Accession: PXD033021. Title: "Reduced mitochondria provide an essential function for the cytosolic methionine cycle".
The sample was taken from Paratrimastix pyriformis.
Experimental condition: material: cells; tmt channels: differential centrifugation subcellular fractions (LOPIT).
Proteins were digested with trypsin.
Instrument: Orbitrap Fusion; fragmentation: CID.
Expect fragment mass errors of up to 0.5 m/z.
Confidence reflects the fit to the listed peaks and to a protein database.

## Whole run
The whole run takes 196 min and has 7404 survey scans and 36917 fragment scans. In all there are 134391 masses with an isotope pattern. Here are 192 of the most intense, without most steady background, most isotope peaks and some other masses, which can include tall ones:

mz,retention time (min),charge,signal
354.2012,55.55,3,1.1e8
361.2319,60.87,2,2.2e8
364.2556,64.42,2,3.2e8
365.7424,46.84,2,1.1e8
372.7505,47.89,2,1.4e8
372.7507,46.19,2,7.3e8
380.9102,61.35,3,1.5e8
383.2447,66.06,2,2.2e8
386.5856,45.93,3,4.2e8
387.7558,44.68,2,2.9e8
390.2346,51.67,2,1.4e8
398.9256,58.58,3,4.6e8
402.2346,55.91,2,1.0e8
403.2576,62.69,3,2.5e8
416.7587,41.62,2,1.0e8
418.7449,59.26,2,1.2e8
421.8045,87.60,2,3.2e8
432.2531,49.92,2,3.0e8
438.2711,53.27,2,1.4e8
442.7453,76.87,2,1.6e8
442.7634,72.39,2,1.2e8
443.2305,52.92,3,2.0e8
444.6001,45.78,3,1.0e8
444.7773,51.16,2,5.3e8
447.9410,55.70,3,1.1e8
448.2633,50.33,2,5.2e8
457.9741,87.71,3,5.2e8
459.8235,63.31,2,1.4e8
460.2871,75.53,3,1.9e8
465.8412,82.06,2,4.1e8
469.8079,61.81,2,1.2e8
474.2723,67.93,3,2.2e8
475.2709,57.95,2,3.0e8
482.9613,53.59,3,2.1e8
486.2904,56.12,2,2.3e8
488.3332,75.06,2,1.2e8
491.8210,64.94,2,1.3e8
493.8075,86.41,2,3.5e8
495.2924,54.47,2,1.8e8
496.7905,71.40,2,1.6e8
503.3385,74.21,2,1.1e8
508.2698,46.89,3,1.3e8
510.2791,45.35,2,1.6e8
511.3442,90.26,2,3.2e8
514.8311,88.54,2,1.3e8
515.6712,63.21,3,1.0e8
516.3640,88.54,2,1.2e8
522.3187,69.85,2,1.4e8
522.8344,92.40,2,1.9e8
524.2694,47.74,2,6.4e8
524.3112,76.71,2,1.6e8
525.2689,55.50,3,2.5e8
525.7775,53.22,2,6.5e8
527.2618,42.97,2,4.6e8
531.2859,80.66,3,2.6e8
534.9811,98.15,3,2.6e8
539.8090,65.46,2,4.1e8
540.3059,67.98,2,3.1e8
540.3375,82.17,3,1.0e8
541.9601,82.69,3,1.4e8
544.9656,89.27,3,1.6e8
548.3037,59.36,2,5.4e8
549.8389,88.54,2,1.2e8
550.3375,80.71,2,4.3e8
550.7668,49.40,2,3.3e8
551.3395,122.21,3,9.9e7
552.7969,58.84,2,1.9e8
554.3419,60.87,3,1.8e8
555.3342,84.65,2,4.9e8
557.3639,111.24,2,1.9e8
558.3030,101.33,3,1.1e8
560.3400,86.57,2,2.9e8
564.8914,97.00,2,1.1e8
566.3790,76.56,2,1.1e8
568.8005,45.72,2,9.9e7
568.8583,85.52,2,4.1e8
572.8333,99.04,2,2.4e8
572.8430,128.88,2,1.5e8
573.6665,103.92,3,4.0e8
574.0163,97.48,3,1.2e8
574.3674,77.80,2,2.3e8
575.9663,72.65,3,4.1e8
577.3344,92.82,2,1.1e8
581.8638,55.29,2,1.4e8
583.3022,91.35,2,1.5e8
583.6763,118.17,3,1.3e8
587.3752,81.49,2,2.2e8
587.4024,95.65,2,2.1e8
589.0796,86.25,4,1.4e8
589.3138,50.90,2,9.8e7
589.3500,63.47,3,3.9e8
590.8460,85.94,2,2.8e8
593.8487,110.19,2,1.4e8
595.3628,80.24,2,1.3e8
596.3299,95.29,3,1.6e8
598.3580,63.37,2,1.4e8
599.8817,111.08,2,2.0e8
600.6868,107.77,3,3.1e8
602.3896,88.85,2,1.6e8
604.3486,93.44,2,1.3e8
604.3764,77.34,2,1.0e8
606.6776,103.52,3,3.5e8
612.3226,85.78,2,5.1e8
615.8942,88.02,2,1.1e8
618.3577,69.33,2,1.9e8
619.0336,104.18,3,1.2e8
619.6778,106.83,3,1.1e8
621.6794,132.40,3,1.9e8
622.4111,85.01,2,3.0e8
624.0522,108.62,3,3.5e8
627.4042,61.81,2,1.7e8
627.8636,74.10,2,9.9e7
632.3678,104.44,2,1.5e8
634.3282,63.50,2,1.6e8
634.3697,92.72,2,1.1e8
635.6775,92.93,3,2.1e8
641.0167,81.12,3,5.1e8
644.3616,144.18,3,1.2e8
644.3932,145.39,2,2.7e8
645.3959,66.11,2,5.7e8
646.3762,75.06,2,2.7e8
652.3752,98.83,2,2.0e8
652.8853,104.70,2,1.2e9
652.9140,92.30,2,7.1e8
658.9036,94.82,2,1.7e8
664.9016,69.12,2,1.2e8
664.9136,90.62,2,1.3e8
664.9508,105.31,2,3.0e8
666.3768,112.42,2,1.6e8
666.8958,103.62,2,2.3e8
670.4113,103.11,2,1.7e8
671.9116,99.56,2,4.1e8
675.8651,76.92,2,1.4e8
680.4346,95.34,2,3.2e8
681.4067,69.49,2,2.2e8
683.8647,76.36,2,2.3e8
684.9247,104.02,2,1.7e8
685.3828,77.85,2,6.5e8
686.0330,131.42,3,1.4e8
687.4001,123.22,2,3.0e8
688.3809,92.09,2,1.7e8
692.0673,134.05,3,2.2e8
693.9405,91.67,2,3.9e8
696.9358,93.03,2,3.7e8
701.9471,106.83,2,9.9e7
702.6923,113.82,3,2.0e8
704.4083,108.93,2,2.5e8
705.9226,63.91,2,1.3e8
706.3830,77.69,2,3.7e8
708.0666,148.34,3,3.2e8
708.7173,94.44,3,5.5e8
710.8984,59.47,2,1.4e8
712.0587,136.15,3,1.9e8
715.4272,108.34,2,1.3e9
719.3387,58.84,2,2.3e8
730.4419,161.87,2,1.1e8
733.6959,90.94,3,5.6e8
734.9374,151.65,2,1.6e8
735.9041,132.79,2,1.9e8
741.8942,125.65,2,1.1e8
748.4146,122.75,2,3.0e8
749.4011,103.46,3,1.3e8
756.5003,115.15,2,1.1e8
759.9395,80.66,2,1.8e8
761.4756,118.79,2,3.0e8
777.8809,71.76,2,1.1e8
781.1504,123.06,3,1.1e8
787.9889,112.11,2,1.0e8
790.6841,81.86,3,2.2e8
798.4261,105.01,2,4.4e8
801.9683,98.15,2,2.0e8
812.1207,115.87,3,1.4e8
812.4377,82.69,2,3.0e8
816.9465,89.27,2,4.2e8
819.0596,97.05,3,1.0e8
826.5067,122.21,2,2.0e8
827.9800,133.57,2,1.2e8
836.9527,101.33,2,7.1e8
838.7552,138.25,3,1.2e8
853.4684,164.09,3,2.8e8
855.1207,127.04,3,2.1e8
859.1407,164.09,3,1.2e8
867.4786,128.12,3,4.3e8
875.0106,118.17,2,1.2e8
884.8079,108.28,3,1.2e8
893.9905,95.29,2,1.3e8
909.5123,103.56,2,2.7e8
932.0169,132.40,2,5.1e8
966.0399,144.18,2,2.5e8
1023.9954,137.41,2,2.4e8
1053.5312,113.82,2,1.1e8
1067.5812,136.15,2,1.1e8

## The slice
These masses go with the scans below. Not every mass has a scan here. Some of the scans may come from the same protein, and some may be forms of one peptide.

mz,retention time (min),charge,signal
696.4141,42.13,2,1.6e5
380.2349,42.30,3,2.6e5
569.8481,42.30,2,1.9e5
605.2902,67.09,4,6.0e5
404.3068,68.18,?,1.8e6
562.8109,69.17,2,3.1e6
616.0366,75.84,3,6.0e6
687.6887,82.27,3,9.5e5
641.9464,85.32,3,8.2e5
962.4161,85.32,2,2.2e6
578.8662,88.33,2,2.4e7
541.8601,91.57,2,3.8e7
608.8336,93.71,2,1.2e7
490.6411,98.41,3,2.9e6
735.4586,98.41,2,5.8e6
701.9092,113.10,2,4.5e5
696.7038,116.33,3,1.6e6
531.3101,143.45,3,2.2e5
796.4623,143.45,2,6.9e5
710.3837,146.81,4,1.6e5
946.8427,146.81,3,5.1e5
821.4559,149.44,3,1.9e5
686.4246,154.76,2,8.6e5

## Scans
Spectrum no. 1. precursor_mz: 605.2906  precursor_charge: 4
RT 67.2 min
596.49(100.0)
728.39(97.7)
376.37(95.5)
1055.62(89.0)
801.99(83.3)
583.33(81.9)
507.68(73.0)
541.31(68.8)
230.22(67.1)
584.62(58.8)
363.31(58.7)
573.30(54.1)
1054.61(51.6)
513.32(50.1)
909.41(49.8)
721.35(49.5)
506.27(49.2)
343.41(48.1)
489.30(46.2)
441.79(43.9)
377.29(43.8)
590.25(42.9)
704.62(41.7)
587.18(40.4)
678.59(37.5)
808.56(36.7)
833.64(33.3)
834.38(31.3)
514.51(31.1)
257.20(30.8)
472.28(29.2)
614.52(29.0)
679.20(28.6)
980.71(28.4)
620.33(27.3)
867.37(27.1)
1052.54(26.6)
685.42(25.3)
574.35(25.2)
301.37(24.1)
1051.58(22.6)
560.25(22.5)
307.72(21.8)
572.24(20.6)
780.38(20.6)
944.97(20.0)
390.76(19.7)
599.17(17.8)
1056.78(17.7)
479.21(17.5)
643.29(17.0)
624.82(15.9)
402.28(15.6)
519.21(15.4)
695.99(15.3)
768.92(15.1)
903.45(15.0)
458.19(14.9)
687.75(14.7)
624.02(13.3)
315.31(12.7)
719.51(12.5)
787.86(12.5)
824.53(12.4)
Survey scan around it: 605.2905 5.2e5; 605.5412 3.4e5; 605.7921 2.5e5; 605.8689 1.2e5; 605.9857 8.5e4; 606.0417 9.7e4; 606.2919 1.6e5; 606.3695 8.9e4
Fragment ions: 307.72 [y3++], 343.41 [y4++], 376.37 [y1], 441.79 [b5++], 506.27 [b6++], 513.32 [y2], 519.21 [b2], 560.25 [y8++], 614.52 [y3], 624.82 [y10++], 678.59 [b10++], 685.42 [y4], 704.62 [y11++], 719.51 [b11-H2O++], 728.39 [b11++], 768.92 [y12++], 801.99 [b12++], 824.53 [y13-H2O++], 833.64 [y13++], 867.37 [b13++]
Rank 1: (tmt)-EC(cam)PHEEC(cam)GAGVFMATHK(tmt) (prob. 99%)

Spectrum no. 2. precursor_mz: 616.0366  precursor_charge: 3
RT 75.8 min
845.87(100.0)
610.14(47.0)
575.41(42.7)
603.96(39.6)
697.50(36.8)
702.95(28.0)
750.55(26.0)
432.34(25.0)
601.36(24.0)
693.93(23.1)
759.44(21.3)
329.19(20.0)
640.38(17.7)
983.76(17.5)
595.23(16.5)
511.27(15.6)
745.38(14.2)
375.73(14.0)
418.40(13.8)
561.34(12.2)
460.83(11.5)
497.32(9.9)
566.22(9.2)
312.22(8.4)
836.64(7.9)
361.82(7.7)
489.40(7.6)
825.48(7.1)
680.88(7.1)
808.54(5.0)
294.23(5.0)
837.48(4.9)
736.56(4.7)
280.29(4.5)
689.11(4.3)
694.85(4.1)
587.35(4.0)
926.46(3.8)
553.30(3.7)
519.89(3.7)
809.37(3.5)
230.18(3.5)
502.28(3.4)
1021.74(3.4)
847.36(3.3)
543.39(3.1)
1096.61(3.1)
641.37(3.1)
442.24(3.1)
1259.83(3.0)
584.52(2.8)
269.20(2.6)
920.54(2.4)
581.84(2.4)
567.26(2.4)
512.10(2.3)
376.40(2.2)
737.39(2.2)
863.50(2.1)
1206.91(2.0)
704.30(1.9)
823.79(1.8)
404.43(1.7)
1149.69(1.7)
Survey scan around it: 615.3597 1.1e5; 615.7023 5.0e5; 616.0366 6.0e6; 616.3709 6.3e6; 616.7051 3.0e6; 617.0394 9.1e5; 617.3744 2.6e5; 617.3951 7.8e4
Fragment ions: 294.23 [b1++], 329.19 [y3], 375.73 [b2++], 432.34 [b3++], 442.24 [y4], 460.83 [b4++], 511.27 [b5++], 543.39 [y5], 575.41 [b6++], 587.35 [b1], 603.96 [b7++], 610.14 [precursor-H2O+++], 640.38 [y6], 641.37 [y6 M+1], 693.93 [b9-H2O++], 697.50 [y7], 702.95 [b9++], 750.55 [b2], 759.44 [b10++], 825.48 [y8], 836.64 [b12++], 863.50 [b3], 920.54 [b4], 926.46 [y9], 983.76 [y10], 1021.74 [b5], 1096.61 [y11], 1149.69 [b6], 1206.91 [b7], 1259.83 [y12]
Rank 1: (tmt)-K(tmt)YLGTQGPTIPGR (prob. 99%)

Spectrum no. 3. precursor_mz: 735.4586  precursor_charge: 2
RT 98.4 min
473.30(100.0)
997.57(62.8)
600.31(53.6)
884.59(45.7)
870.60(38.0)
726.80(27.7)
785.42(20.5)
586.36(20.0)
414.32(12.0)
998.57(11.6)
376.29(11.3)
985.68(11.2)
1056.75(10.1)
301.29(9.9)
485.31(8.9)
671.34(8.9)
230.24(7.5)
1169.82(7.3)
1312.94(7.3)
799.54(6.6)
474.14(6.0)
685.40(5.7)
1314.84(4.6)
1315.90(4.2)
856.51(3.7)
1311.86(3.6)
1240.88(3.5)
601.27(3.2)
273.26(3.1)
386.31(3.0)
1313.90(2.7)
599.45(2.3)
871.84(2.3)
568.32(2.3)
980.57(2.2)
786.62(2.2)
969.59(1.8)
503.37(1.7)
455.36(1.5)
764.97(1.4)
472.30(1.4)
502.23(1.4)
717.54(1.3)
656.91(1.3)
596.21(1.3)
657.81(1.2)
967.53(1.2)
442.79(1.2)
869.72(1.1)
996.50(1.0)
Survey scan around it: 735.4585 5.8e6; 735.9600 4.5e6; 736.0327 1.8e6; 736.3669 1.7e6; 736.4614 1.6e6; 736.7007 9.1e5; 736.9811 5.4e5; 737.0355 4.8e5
Fragment ions: 273.26 [a1], 301.29 [b1], 376.29 [y1], 386.31 [a2], 414.32 [b2], 473.30 [y2], 474.14 [y2 M+1], 485.31 [b3], 568.32 [y3-H2O], 586.36 [y3], 600.31 [b4], 601.27 [b4 M+1], 671.34 [b5], 685.40 [y4], 726.80 [precursor-H2O++], 785.42 [b6], 786.62 [b6 M+1], 799.54 [y5], 856.51 [a7], 870.60 [y6], 884.59 [b7], 980.57 [b8-NH3], 985.68 [y7], 997.57 [b8], 998.57 [b8 M+1], 1056.75 [y8], 1169.82 [y9]
Rank 1: (tmt)-ALADANVLPK(tmt) (prob. 99%)

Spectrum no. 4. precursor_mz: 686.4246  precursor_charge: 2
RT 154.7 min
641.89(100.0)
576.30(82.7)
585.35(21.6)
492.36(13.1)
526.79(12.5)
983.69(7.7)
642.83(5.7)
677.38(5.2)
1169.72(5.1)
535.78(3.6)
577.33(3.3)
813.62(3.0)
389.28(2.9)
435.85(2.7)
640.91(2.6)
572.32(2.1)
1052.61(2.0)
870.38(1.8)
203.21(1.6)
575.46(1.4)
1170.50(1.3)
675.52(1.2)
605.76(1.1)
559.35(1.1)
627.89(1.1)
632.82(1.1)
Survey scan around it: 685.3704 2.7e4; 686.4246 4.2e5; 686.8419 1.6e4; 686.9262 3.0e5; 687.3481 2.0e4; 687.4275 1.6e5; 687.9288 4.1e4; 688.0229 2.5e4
Fragment ions: 203.21 [y2], 389.28 [y4], 559.35 [y6], 572.32 [b4], 677.38 [precursor-H2O++], 813.62 [b6], 983.69 [b8], 1052.61 [b9-H2O], 1169.72 [b10]
Rank 1: (tmt)-AGTILQGISVIA (prob. 90%)

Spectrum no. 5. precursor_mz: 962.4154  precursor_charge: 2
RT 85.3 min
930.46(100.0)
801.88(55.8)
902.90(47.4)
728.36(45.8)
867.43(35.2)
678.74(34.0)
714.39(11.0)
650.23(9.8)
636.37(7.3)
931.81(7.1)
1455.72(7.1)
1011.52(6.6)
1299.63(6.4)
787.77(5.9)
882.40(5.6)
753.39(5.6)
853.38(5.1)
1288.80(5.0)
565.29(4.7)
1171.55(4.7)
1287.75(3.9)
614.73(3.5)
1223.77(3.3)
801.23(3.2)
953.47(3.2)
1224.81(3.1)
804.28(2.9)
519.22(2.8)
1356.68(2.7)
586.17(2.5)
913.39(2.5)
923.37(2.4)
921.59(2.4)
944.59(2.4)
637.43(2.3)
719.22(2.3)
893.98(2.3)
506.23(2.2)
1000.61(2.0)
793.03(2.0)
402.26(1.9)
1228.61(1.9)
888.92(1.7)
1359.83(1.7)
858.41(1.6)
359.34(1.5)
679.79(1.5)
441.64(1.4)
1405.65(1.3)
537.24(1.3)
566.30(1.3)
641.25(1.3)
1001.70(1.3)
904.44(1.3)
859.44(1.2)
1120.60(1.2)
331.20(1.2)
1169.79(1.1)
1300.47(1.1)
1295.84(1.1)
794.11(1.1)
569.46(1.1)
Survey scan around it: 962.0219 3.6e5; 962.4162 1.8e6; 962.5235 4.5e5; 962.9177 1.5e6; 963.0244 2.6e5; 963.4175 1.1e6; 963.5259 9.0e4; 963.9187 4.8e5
Against scan 1, this peptide measures about 494.32 Da lighter. The peaks in common include scan 1's b2, b10++, b11++, b12++ and b13++.
Fragment ions: 519.22 [b2], 650.23 [b9++], 678.74 [b10++], 728.36 [b11++], 801.88 [b12++], 867.43 [b13++], 882.40 [b5], 902.90 [b14++], 913.39 [y9], 953.47 [precursor-H2O++], 1011.52 [b6], 1299.63 [b9], 1300.47 [b9 M+1], 1356.68 [b10], 1455.72 [b11]
Rank 1: (tmt)-EC(cam)PHEEC(cam)GAGVFMAT (prob. 99%)

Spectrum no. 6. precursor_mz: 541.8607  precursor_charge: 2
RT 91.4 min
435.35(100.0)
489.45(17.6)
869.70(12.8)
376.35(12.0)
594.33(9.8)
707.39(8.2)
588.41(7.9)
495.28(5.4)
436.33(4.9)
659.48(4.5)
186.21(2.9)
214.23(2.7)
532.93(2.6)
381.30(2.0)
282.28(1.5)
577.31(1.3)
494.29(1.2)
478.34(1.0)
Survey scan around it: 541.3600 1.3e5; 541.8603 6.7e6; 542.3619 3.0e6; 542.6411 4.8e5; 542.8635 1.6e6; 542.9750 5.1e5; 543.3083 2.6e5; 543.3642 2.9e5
Fragment ions: 186.21 [a2], 214.23 [b2], 376.35 [y1], 435.35 [y6++], 478.34 [b5-NH3], 489.45 [y2], 495.28 [b5], 532.93 [precursor-H2O++], 577.31 [b6-NH3], 588.41 [y3], 594.33 [b6], 659.48 [y4], 707.39 [b7], 869.70 [y6]
Rank 1: NVPLAVLK(tmt) (prob. 99%)

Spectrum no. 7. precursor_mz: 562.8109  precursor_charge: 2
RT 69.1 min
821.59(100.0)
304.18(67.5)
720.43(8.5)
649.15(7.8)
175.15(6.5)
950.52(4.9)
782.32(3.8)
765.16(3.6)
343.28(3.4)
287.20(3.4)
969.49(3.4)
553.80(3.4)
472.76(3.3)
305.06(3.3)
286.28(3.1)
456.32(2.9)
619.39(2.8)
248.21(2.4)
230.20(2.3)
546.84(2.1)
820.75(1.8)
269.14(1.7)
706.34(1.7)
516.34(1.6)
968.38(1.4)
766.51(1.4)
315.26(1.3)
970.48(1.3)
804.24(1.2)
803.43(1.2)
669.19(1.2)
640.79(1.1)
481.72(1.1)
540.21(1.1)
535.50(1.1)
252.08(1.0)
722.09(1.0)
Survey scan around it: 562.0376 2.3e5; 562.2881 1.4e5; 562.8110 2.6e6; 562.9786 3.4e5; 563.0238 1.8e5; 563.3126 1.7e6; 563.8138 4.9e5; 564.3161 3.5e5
Fragment ions: 175.15 [y1], 286.28 [y2-H2O], 287.20 [y2-NH3], 304.18 [y2], 343.28 [b1], 456.32 [b2], 553.80 [precursor-H2O++], 619.39 [b3], 782.32 [y6], 803.43 [b5-H2O], 821.59 [b5], 950.52 [b6]
Rank 1: (tmt)-ILYSDER (prob. 99%)

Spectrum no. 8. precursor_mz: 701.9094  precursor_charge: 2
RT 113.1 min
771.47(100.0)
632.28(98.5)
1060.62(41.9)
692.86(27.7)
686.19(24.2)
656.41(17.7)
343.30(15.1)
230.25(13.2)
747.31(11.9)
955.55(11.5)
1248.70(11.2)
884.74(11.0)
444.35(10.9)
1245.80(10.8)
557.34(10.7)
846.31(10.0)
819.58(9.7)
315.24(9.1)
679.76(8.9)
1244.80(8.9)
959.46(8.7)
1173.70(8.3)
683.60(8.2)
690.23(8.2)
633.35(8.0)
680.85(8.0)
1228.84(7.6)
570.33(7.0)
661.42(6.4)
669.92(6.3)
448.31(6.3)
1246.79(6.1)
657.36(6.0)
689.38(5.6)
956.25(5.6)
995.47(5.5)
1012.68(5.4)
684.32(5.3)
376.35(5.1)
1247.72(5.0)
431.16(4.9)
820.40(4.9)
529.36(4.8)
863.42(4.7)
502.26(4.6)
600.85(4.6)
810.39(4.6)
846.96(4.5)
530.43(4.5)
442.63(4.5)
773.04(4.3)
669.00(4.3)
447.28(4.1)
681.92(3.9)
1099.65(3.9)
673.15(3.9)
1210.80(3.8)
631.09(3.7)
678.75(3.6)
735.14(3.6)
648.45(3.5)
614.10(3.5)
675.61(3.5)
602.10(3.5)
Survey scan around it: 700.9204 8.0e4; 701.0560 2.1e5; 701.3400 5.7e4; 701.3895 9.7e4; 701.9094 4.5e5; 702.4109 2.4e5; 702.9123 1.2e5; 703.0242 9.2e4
Fragment ions: 315.24 [a1], 343.30 [b1], 431.16 [y4-NH3], 448.31 [y4], 502.26 [y5-NH3], 632.28 [y6], 633.35 [y6 M+1], 656.41 [b4], 657.36 [b4 M+1], 692.86 [precursor-H2O++], 747.31 [y7], 771.47 [b5], 955.55 [b7], 1012.68 [b8], 1060.62 [y10], 1099.65 [b9], 1210.80 [b10-H2O]
Rank 1: (tmt)-LSLIDLAGSER (prob. 99%)

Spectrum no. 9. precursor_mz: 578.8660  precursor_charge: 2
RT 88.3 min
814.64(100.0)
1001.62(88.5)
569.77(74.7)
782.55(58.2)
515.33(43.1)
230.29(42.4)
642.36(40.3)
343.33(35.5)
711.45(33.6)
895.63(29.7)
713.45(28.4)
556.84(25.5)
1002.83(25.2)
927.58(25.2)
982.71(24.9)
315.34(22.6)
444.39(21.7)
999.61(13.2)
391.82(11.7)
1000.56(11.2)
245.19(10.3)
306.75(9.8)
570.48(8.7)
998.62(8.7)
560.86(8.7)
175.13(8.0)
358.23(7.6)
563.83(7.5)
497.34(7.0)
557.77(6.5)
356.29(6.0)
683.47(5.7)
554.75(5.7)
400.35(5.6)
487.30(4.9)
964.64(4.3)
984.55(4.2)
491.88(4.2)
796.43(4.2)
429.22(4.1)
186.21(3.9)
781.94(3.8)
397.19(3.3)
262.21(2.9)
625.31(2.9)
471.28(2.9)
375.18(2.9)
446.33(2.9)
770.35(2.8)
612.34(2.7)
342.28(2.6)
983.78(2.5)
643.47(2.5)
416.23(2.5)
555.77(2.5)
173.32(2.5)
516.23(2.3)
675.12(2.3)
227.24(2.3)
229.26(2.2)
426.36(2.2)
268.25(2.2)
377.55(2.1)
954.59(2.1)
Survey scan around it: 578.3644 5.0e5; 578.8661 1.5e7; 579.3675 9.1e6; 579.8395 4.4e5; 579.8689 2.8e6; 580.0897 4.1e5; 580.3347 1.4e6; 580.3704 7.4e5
Fragment ions: 175.13 [y1], 245.19 [y2-NH3], 262.21 [y2], 315.34 [a1], 343.33 [b1], 358.23 [y3-NH3], 375.18 [y3], 426.36 [b2-H2O], 429.22 [y4-NH3], 444.39 [b2], 446.33 [y4], 487.30 [a3], 497.34 [b3-H2O], 515.33 [b3], 516.23 [b3 M+1], 569.77 [precursor-H2O++], 612.34 [b4], 642.36 [y6], 643.47 [y6 M+1], 683.47 [a5], 711.45 [b5], 713.45 [y7], 782.55 [b6], 796.43 [y8-H2O], 814.64 [y8], 895.63 [b7], 964.64 [b8-H2O], 982.71 [b8], 983.78 [b8 M+1]
Rank 1: (tmt)-LTAPVALSR (prob. 99%)

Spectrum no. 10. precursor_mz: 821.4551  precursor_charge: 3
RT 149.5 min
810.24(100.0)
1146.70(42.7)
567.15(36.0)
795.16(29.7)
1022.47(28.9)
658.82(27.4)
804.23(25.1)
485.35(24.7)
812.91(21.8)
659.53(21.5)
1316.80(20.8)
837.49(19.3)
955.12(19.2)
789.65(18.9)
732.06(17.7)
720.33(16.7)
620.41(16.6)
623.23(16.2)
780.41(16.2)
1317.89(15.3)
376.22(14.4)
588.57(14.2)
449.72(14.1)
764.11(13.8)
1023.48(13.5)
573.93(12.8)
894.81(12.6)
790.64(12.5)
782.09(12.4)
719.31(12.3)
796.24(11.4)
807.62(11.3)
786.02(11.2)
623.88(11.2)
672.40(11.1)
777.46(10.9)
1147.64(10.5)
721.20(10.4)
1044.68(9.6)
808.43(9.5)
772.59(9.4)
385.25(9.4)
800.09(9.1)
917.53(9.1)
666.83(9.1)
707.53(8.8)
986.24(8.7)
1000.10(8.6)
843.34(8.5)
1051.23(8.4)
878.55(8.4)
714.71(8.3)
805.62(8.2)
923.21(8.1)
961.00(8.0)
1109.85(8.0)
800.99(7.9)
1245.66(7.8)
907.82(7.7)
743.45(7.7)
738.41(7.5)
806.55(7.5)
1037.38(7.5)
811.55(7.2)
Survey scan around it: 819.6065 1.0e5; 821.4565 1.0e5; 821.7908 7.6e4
Fragment ions: 376.22 [y1], 567.15 [b10++], 573.93 [y9++], 707.53 [b13++], 738.41 [y12-H2O++], 764.11 [b14++], 780.41 [y5], 837.49 [y6], 1146.70 [y9], 1147.64 [y9 M+1], 1245.66 [b11], 1316.80 [b12], 1317.89 [b12 M+1]
Rank 1: (tmt)-AVADAGAIAYLAPLVGSDDSK(tmt) (prob. 90%)

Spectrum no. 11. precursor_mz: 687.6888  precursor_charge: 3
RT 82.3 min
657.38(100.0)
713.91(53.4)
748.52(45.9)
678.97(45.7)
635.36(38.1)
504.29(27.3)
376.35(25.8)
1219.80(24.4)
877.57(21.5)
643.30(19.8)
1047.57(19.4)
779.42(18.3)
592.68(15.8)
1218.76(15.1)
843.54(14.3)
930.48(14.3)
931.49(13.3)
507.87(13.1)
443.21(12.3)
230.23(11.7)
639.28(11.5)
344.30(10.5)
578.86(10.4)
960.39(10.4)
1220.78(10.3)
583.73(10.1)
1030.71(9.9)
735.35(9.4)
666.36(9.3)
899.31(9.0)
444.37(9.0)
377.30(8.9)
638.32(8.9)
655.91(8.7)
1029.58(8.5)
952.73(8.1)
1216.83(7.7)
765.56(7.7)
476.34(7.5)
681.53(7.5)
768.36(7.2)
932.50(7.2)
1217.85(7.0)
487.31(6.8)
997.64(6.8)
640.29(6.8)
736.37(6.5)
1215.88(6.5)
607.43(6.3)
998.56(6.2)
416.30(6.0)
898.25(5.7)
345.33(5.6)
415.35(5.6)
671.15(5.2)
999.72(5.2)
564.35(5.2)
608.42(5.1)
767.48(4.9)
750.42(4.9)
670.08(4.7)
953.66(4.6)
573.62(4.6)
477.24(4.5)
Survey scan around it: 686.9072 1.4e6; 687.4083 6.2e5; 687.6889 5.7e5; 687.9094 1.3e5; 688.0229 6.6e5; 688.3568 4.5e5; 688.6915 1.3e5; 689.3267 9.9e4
Fragment ions: 376.35 [y1], 377.30 [y1 M+1], 487.31 [y2-NH3], 504.29 [y2], 507.87 [y6++], 583.73 [b8-H2O++], 592.68 [b8++], 635.36 [y3], 643.30 [b3], 657.38 [b9++], 713.91 [b10++], 748.52 [y4], 779.42 [b11++ or b5-H2O], 843.54 [b12++], 877.57 [y5], 960.39 [b6], 997.64 [y6-NH3], 1029.58 [b7-H2O], 1047.57 [b7]
Rank 1: (tmt)-YYSPGYSHELMQK(tmt) (prob. 99%)

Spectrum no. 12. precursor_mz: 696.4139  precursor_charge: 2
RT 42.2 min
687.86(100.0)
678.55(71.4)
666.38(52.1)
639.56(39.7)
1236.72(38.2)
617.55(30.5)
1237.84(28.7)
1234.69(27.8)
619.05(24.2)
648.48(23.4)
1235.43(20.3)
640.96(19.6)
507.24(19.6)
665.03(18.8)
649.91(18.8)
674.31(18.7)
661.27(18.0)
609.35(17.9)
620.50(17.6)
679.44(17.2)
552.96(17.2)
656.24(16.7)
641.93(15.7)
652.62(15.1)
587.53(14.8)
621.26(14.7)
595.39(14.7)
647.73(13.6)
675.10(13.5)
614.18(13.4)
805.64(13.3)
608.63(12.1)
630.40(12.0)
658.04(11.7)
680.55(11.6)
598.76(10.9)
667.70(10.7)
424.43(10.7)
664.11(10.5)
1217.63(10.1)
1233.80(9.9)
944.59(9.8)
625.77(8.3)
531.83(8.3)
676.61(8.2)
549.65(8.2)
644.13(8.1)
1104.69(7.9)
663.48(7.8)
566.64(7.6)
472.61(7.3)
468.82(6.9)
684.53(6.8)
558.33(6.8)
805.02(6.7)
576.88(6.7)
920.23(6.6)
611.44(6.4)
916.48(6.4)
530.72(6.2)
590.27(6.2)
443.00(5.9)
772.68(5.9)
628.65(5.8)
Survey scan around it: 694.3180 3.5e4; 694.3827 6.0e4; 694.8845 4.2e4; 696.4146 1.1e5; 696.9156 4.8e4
Fragment ions: 587.53 [b1], 620.50 [y5], 674.31 [y6-NH3], 684.53 [b2-NH3], 687.86 [precursor-H2O++], 772.68 [b3], 805.64 [y7], 944.59 [b5], 1104.69 [b6], 1217.63 [b7]
Rank 1: (tmt)-K(tmt)NAATC(cam)IR (prob. 70%)

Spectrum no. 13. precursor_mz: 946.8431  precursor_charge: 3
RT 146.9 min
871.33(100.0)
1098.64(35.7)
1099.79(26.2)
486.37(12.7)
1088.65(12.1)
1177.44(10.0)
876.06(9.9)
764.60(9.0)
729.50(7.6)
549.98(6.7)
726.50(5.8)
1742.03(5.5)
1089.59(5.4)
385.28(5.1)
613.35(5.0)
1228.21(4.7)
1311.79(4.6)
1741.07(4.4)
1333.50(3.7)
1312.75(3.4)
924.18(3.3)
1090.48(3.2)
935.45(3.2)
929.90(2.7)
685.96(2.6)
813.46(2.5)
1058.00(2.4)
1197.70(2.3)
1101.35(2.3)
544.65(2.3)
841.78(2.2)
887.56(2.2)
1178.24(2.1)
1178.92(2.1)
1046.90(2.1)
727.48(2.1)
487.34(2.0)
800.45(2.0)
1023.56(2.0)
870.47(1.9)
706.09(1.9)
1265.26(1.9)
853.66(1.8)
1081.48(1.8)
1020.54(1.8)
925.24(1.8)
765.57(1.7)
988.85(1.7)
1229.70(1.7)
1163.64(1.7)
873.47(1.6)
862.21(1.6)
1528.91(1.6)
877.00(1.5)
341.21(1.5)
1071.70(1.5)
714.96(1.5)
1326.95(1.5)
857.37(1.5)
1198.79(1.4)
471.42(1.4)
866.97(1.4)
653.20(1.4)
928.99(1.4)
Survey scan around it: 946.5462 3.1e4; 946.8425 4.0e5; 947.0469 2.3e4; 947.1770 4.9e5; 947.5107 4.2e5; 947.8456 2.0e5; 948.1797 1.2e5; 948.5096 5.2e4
Fragment ions: 385.28 [y3], 471.42 [b2], 486.37 [y4], 487.34 [y4 M+1], 549.98 [y10++], 613.35 [b4], 726.50 [b5], 727.48 [b5 M+1], 729.50 [y6], 764.60 [b12++], 800.45 [y7], 813.46 [b6], 871.33 [b14++], 876.06 [y16++], 887.56 [y8], 1088.65 [b8], 1089.59 [b8 M+1], 1098.64 [y10], 1099.79 [y10 M+1], 1177.44 [b20++], 1197.70 [y11], 1198.79 [y11 M+1], 1311.79 [y12], 1312.75 [y12 M+1], 1741.07 [b14], 1742.03 [b14 M+1]
Rank 1: (tmt)-LQAALSQFPDQVNVPNSAGWTPLR (prob. 99%)

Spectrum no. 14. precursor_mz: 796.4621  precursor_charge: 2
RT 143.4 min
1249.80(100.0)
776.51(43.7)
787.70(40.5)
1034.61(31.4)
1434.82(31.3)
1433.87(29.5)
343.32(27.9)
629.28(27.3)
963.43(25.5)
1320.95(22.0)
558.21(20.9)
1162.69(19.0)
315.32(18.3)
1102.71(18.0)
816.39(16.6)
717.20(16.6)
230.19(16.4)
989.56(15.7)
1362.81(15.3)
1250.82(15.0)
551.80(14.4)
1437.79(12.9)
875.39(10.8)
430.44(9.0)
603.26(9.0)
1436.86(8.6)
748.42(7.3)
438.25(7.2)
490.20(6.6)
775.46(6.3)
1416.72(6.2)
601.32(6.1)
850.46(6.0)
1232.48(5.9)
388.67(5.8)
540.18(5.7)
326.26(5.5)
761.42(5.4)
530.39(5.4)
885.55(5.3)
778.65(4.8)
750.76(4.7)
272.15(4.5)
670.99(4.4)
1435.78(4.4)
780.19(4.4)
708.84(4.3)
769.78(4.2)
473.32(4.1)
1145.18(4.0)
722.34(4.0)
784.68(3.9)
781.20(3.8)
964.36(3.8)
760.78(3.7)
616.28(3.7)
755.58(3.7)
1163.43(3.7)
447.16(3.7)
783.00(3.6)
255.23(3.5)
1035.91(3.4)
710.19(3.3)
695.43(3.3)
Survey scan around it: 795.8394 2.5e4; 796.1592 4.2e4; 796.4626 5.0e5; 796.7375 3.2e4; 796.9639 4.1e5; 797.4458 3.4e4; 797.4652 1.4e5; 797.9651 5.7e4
Fragment ions: 255.23 [y2-NH3], 272.15 [y2], 315.32 [a1], 326.26 [y3-NH3], 343.32 [b1 or y3], 430.44 [b2], 473.32 [y4-NH3], 490.20 [y4], 530.39 [a3], 558.21 [b3], 601.32 [a4], 603.26 [y5], 629.28 [b4], 717.20 [y6], 748.42 [a5], 776.51 [b5], 787.70 [precursor-H2O++], 816.39 [y7], 875.39 [b6], 963.43 [y8], 964.36 [y8 M+1], 989.56 [b7], 1034.61 [y9], 1102.71 [b8], 1162.69 [y10], 1249.80 [y11 or b9], 1320.95 [b10]
Rank 1: (tmt)-ISQAFVNLFAPR (prob. 99%)

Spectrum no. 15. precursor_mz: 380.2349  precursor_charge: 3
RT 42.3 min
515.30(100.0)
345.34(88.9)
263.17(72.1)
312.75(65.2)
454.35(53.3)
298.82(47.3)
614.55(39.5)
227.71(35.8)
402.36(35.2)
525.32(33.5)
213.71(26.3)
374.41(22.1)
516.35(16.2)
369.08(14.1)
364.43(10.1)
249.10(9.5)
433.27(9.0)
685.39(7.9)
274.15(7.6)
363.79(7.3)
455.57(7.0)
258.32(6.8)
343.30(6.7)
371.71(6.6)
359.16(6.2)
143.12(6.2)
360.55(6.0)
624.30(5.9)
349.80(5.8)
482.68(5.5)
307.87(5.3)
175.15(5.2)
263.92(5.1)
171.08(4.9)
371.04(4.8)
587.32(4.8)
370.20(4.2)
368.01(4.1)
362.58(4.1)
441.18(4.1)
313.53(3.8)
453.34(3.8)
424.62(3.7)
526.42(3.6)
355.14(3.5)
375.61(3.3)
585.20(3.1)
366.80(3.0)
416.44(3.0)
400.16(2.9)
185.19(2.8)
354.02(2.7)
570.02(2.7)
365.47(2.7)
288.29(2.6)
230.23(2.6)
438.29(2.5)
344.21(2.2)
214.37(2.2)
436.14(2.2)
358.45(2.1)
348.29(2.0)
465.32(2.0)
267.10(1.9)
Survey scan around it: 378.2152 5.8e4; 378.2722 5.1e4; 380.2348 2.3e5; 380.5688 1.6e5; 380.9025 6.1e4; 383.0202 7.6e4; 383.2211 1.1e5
Fragment ions: 175.15 [y1], 227.71 [b2++], 263.17 [b3++], 274.15 [y2], 312.75 [b4++], 369.08 [b5++], 374.41 [precursor-H2O+++], 402.36 [y3], 433.27 [b6++], 454.35 [b2], 515.30 [y4], 516.35 [y4 M+1], 525.32 [b3], 526.42 [b3 M+1], 614.55 [y5], 624.30 [b4], 685.39 [y6]
Rank 1: (tmt)-SHAVLQVR (prob. 99%)

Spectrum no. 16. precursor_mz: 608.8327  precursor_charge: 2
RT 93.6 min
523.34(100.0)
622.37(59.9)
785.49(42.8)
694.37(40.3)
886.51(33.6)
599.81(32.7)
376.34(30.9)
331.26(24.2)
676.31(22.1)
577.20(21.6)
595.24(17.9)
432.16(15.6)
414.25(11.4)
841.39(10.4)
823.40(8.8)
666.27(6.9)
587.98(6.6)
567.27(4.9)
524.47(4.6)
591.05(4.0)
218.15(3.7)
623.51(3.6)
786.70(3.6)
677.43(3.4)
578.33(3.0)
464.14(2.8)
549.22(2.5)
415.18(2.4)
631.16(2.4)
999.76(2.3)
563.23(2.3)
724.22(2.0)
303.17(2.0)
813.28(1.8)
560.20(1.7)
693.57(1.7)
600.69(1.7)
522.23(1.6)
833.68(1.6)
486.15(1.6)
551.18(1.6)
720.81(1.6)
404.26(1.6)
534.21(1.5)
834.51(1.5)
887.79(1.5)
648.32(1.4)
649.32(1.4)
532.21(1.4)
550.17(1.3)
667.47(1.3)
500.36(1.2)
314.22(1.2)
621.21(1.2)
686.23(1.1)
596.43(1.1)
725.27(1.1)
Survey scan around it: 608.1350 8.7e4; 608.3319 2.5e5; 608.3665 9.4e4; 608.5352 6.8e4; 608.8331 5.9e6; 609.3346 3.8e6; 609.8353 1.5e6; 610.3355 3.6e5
Fragment ions: 218.15 [b2], 331.26 [b3], 376.34 [y1], 414.25 [b4-H2O], 432.16 [b4], 523.34 [y2], 524.47 [y2 M+1], 567.27 [a5], 577.20 [b5-H2O], 578.33 [b5-H2O M+1], 595.24 [b5], 596.43 [b5 M+1], 599.81 [precursor-H2O++], 622.37 [y3], 623.51 [y3 M+1], 666.27 [a6], 676.31 [b6-H2O], 677.43 [b6-H2O M+1], 694.37 [b6], 785.49 [y4], 823.40 [b7-H2O], 841.39 [b7], 886.51 [y5]
Rank 1: C(cam)GLTYVFK(tmt) (prob. 99%)

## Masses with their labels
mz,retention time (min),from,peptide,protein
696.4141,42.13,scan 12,(tmt)-K(tmt)NAATC(cam)IR (uncertain),"Sperm-associated antigen 6 (A0ABQ8USW8), if the peptide is right"
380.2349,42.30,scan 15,(tmt)-SHAVLQVR,Kinesin-related protein 10 (A0ABQ8US77)
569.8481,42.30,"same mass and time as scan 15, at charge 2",(tmt)-SHAVLQVR,Kinesin-related protein 10 (A0ABQ8US77)
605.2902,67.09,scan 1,(tmt)-EC(cam)PHEEC(cam)GAGVFMATHK(tmt),40S ribosomal protein S27a (A0ABQ8UM12)
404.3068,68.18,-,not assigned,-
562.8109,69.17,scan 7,(tmt)-ILYSDER,urocanate hydratase (A0ABQ8UQS3)
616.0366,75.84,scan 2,(tmt)-K(tmt)YLGTQGPTIPGR,urocanate hydratase (A0ABQ8UQS3)
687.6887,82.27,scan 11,(tmt)-YYSPGYSHELMQK(tmt),Sperm-associated antigen 6 (A0ABQ8USW8)
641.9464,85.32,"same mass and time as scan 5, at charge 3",(tmt)-EC(cam)PHEEC(cam)GAGVFMAT,40S ribosomal protein S27a (A0ABQ8UM12)
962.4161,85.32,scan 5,(tmt)-EC(cam)PHEEC(cam)GAGVFMAT,40S ribosomal protein S27a (A0ABQ8UM12)
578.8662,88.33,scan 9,(tmt)-LTAPVALSR,urocanate hydratase (A0ABQ8UQS3)
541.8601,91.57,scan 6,NVPLAVLK(tmt),40S ribosomal protein S27a (A0ABQ8UM12)
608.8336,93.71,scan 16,C(cam)GLTYVFK(tmt),40S ribosomal protein S27a (A0ABQ8UM12)
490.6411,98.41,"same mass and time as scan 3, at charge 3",(tmt)-ALADANVLPK(tmt),Sperm-associated antigen 6 (A0ABQ8USW8)
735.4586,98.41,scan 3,(tmt)-ALADANVLPK(tmt),Sperm-associated antigen 6 (A0ABQ8USW8)
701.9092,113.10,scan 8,(tmt)-LSLIDLAGSER,Kinesin-related protein 10 (A0ABQ8US77)
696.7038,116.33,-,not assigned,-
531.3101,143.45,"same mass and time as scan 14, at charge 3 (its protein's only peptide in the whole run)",(tmt)-ISQAFVNLFAPR,Trehalose-phosphatase TPS2 (A0ABQ8UB41) (rests on one peptide)
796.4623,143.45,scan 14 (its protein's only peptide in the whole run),(tmt)-ISQAFVNLFAPR,Trehalose-phosphatase TPS2 (A0ABQ8UB41) (rests on one peptide)
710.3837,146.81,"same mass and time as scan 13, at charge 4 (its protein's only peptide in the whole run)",(tmt)-LQAALSQFPDQVNVPNSAGWTPLR,Ankyrin (A0ABQ8UEU3) (rests on one peptide)
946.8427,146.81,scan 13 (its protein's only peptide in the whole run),(tmt)-LQAALSQFPDQVNVPNSAGWTPLR,Ankyrin (A0ABQ8UEU3) (rests on one peptide)
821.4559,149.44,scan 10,(tmt)-AVADAGAIAYLAPLVGSDDSK(tmt),Sperm-associated antigen 6 (A0ABQ8USW8)
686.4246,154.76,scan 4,(tmt)-AGTILQGISVIA,urocanate hydratase (A0ABQ8UQS3)

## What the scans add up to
- Scans 1, 5, 6 and 16: 4 peptides of 40S ribosomal protein S27a (PAPYR_4558, A0ABQ8UM12). These scans cover residues 41-48, 64-80 and 88-95 of its 102 residues.
- Scans 2, 4, 7 and 9: 4 peptides of urocanate hydratase (PAPYR_5116, A0ABQ8UQS3). These scans cover residues 229-241, 258-269, 516-522 and 540-548 of its 679 residues.
- Scans 3, 10 and 11: 3 peptides of Sperm-associated antigen 6 (PAPYR_1428, A0ABQ8USW8). These scans cover residues 203-223, 372-381 and 487-499 of its 506 residues. Scan 12 may belong here too.
- Scans 8 and 15: 2 peptides of Kinesin-related protein 10 (PAPYR_2782, A0ABQ8US77). These scans cover residues 273-280 and 299-309 of its 1456 residues.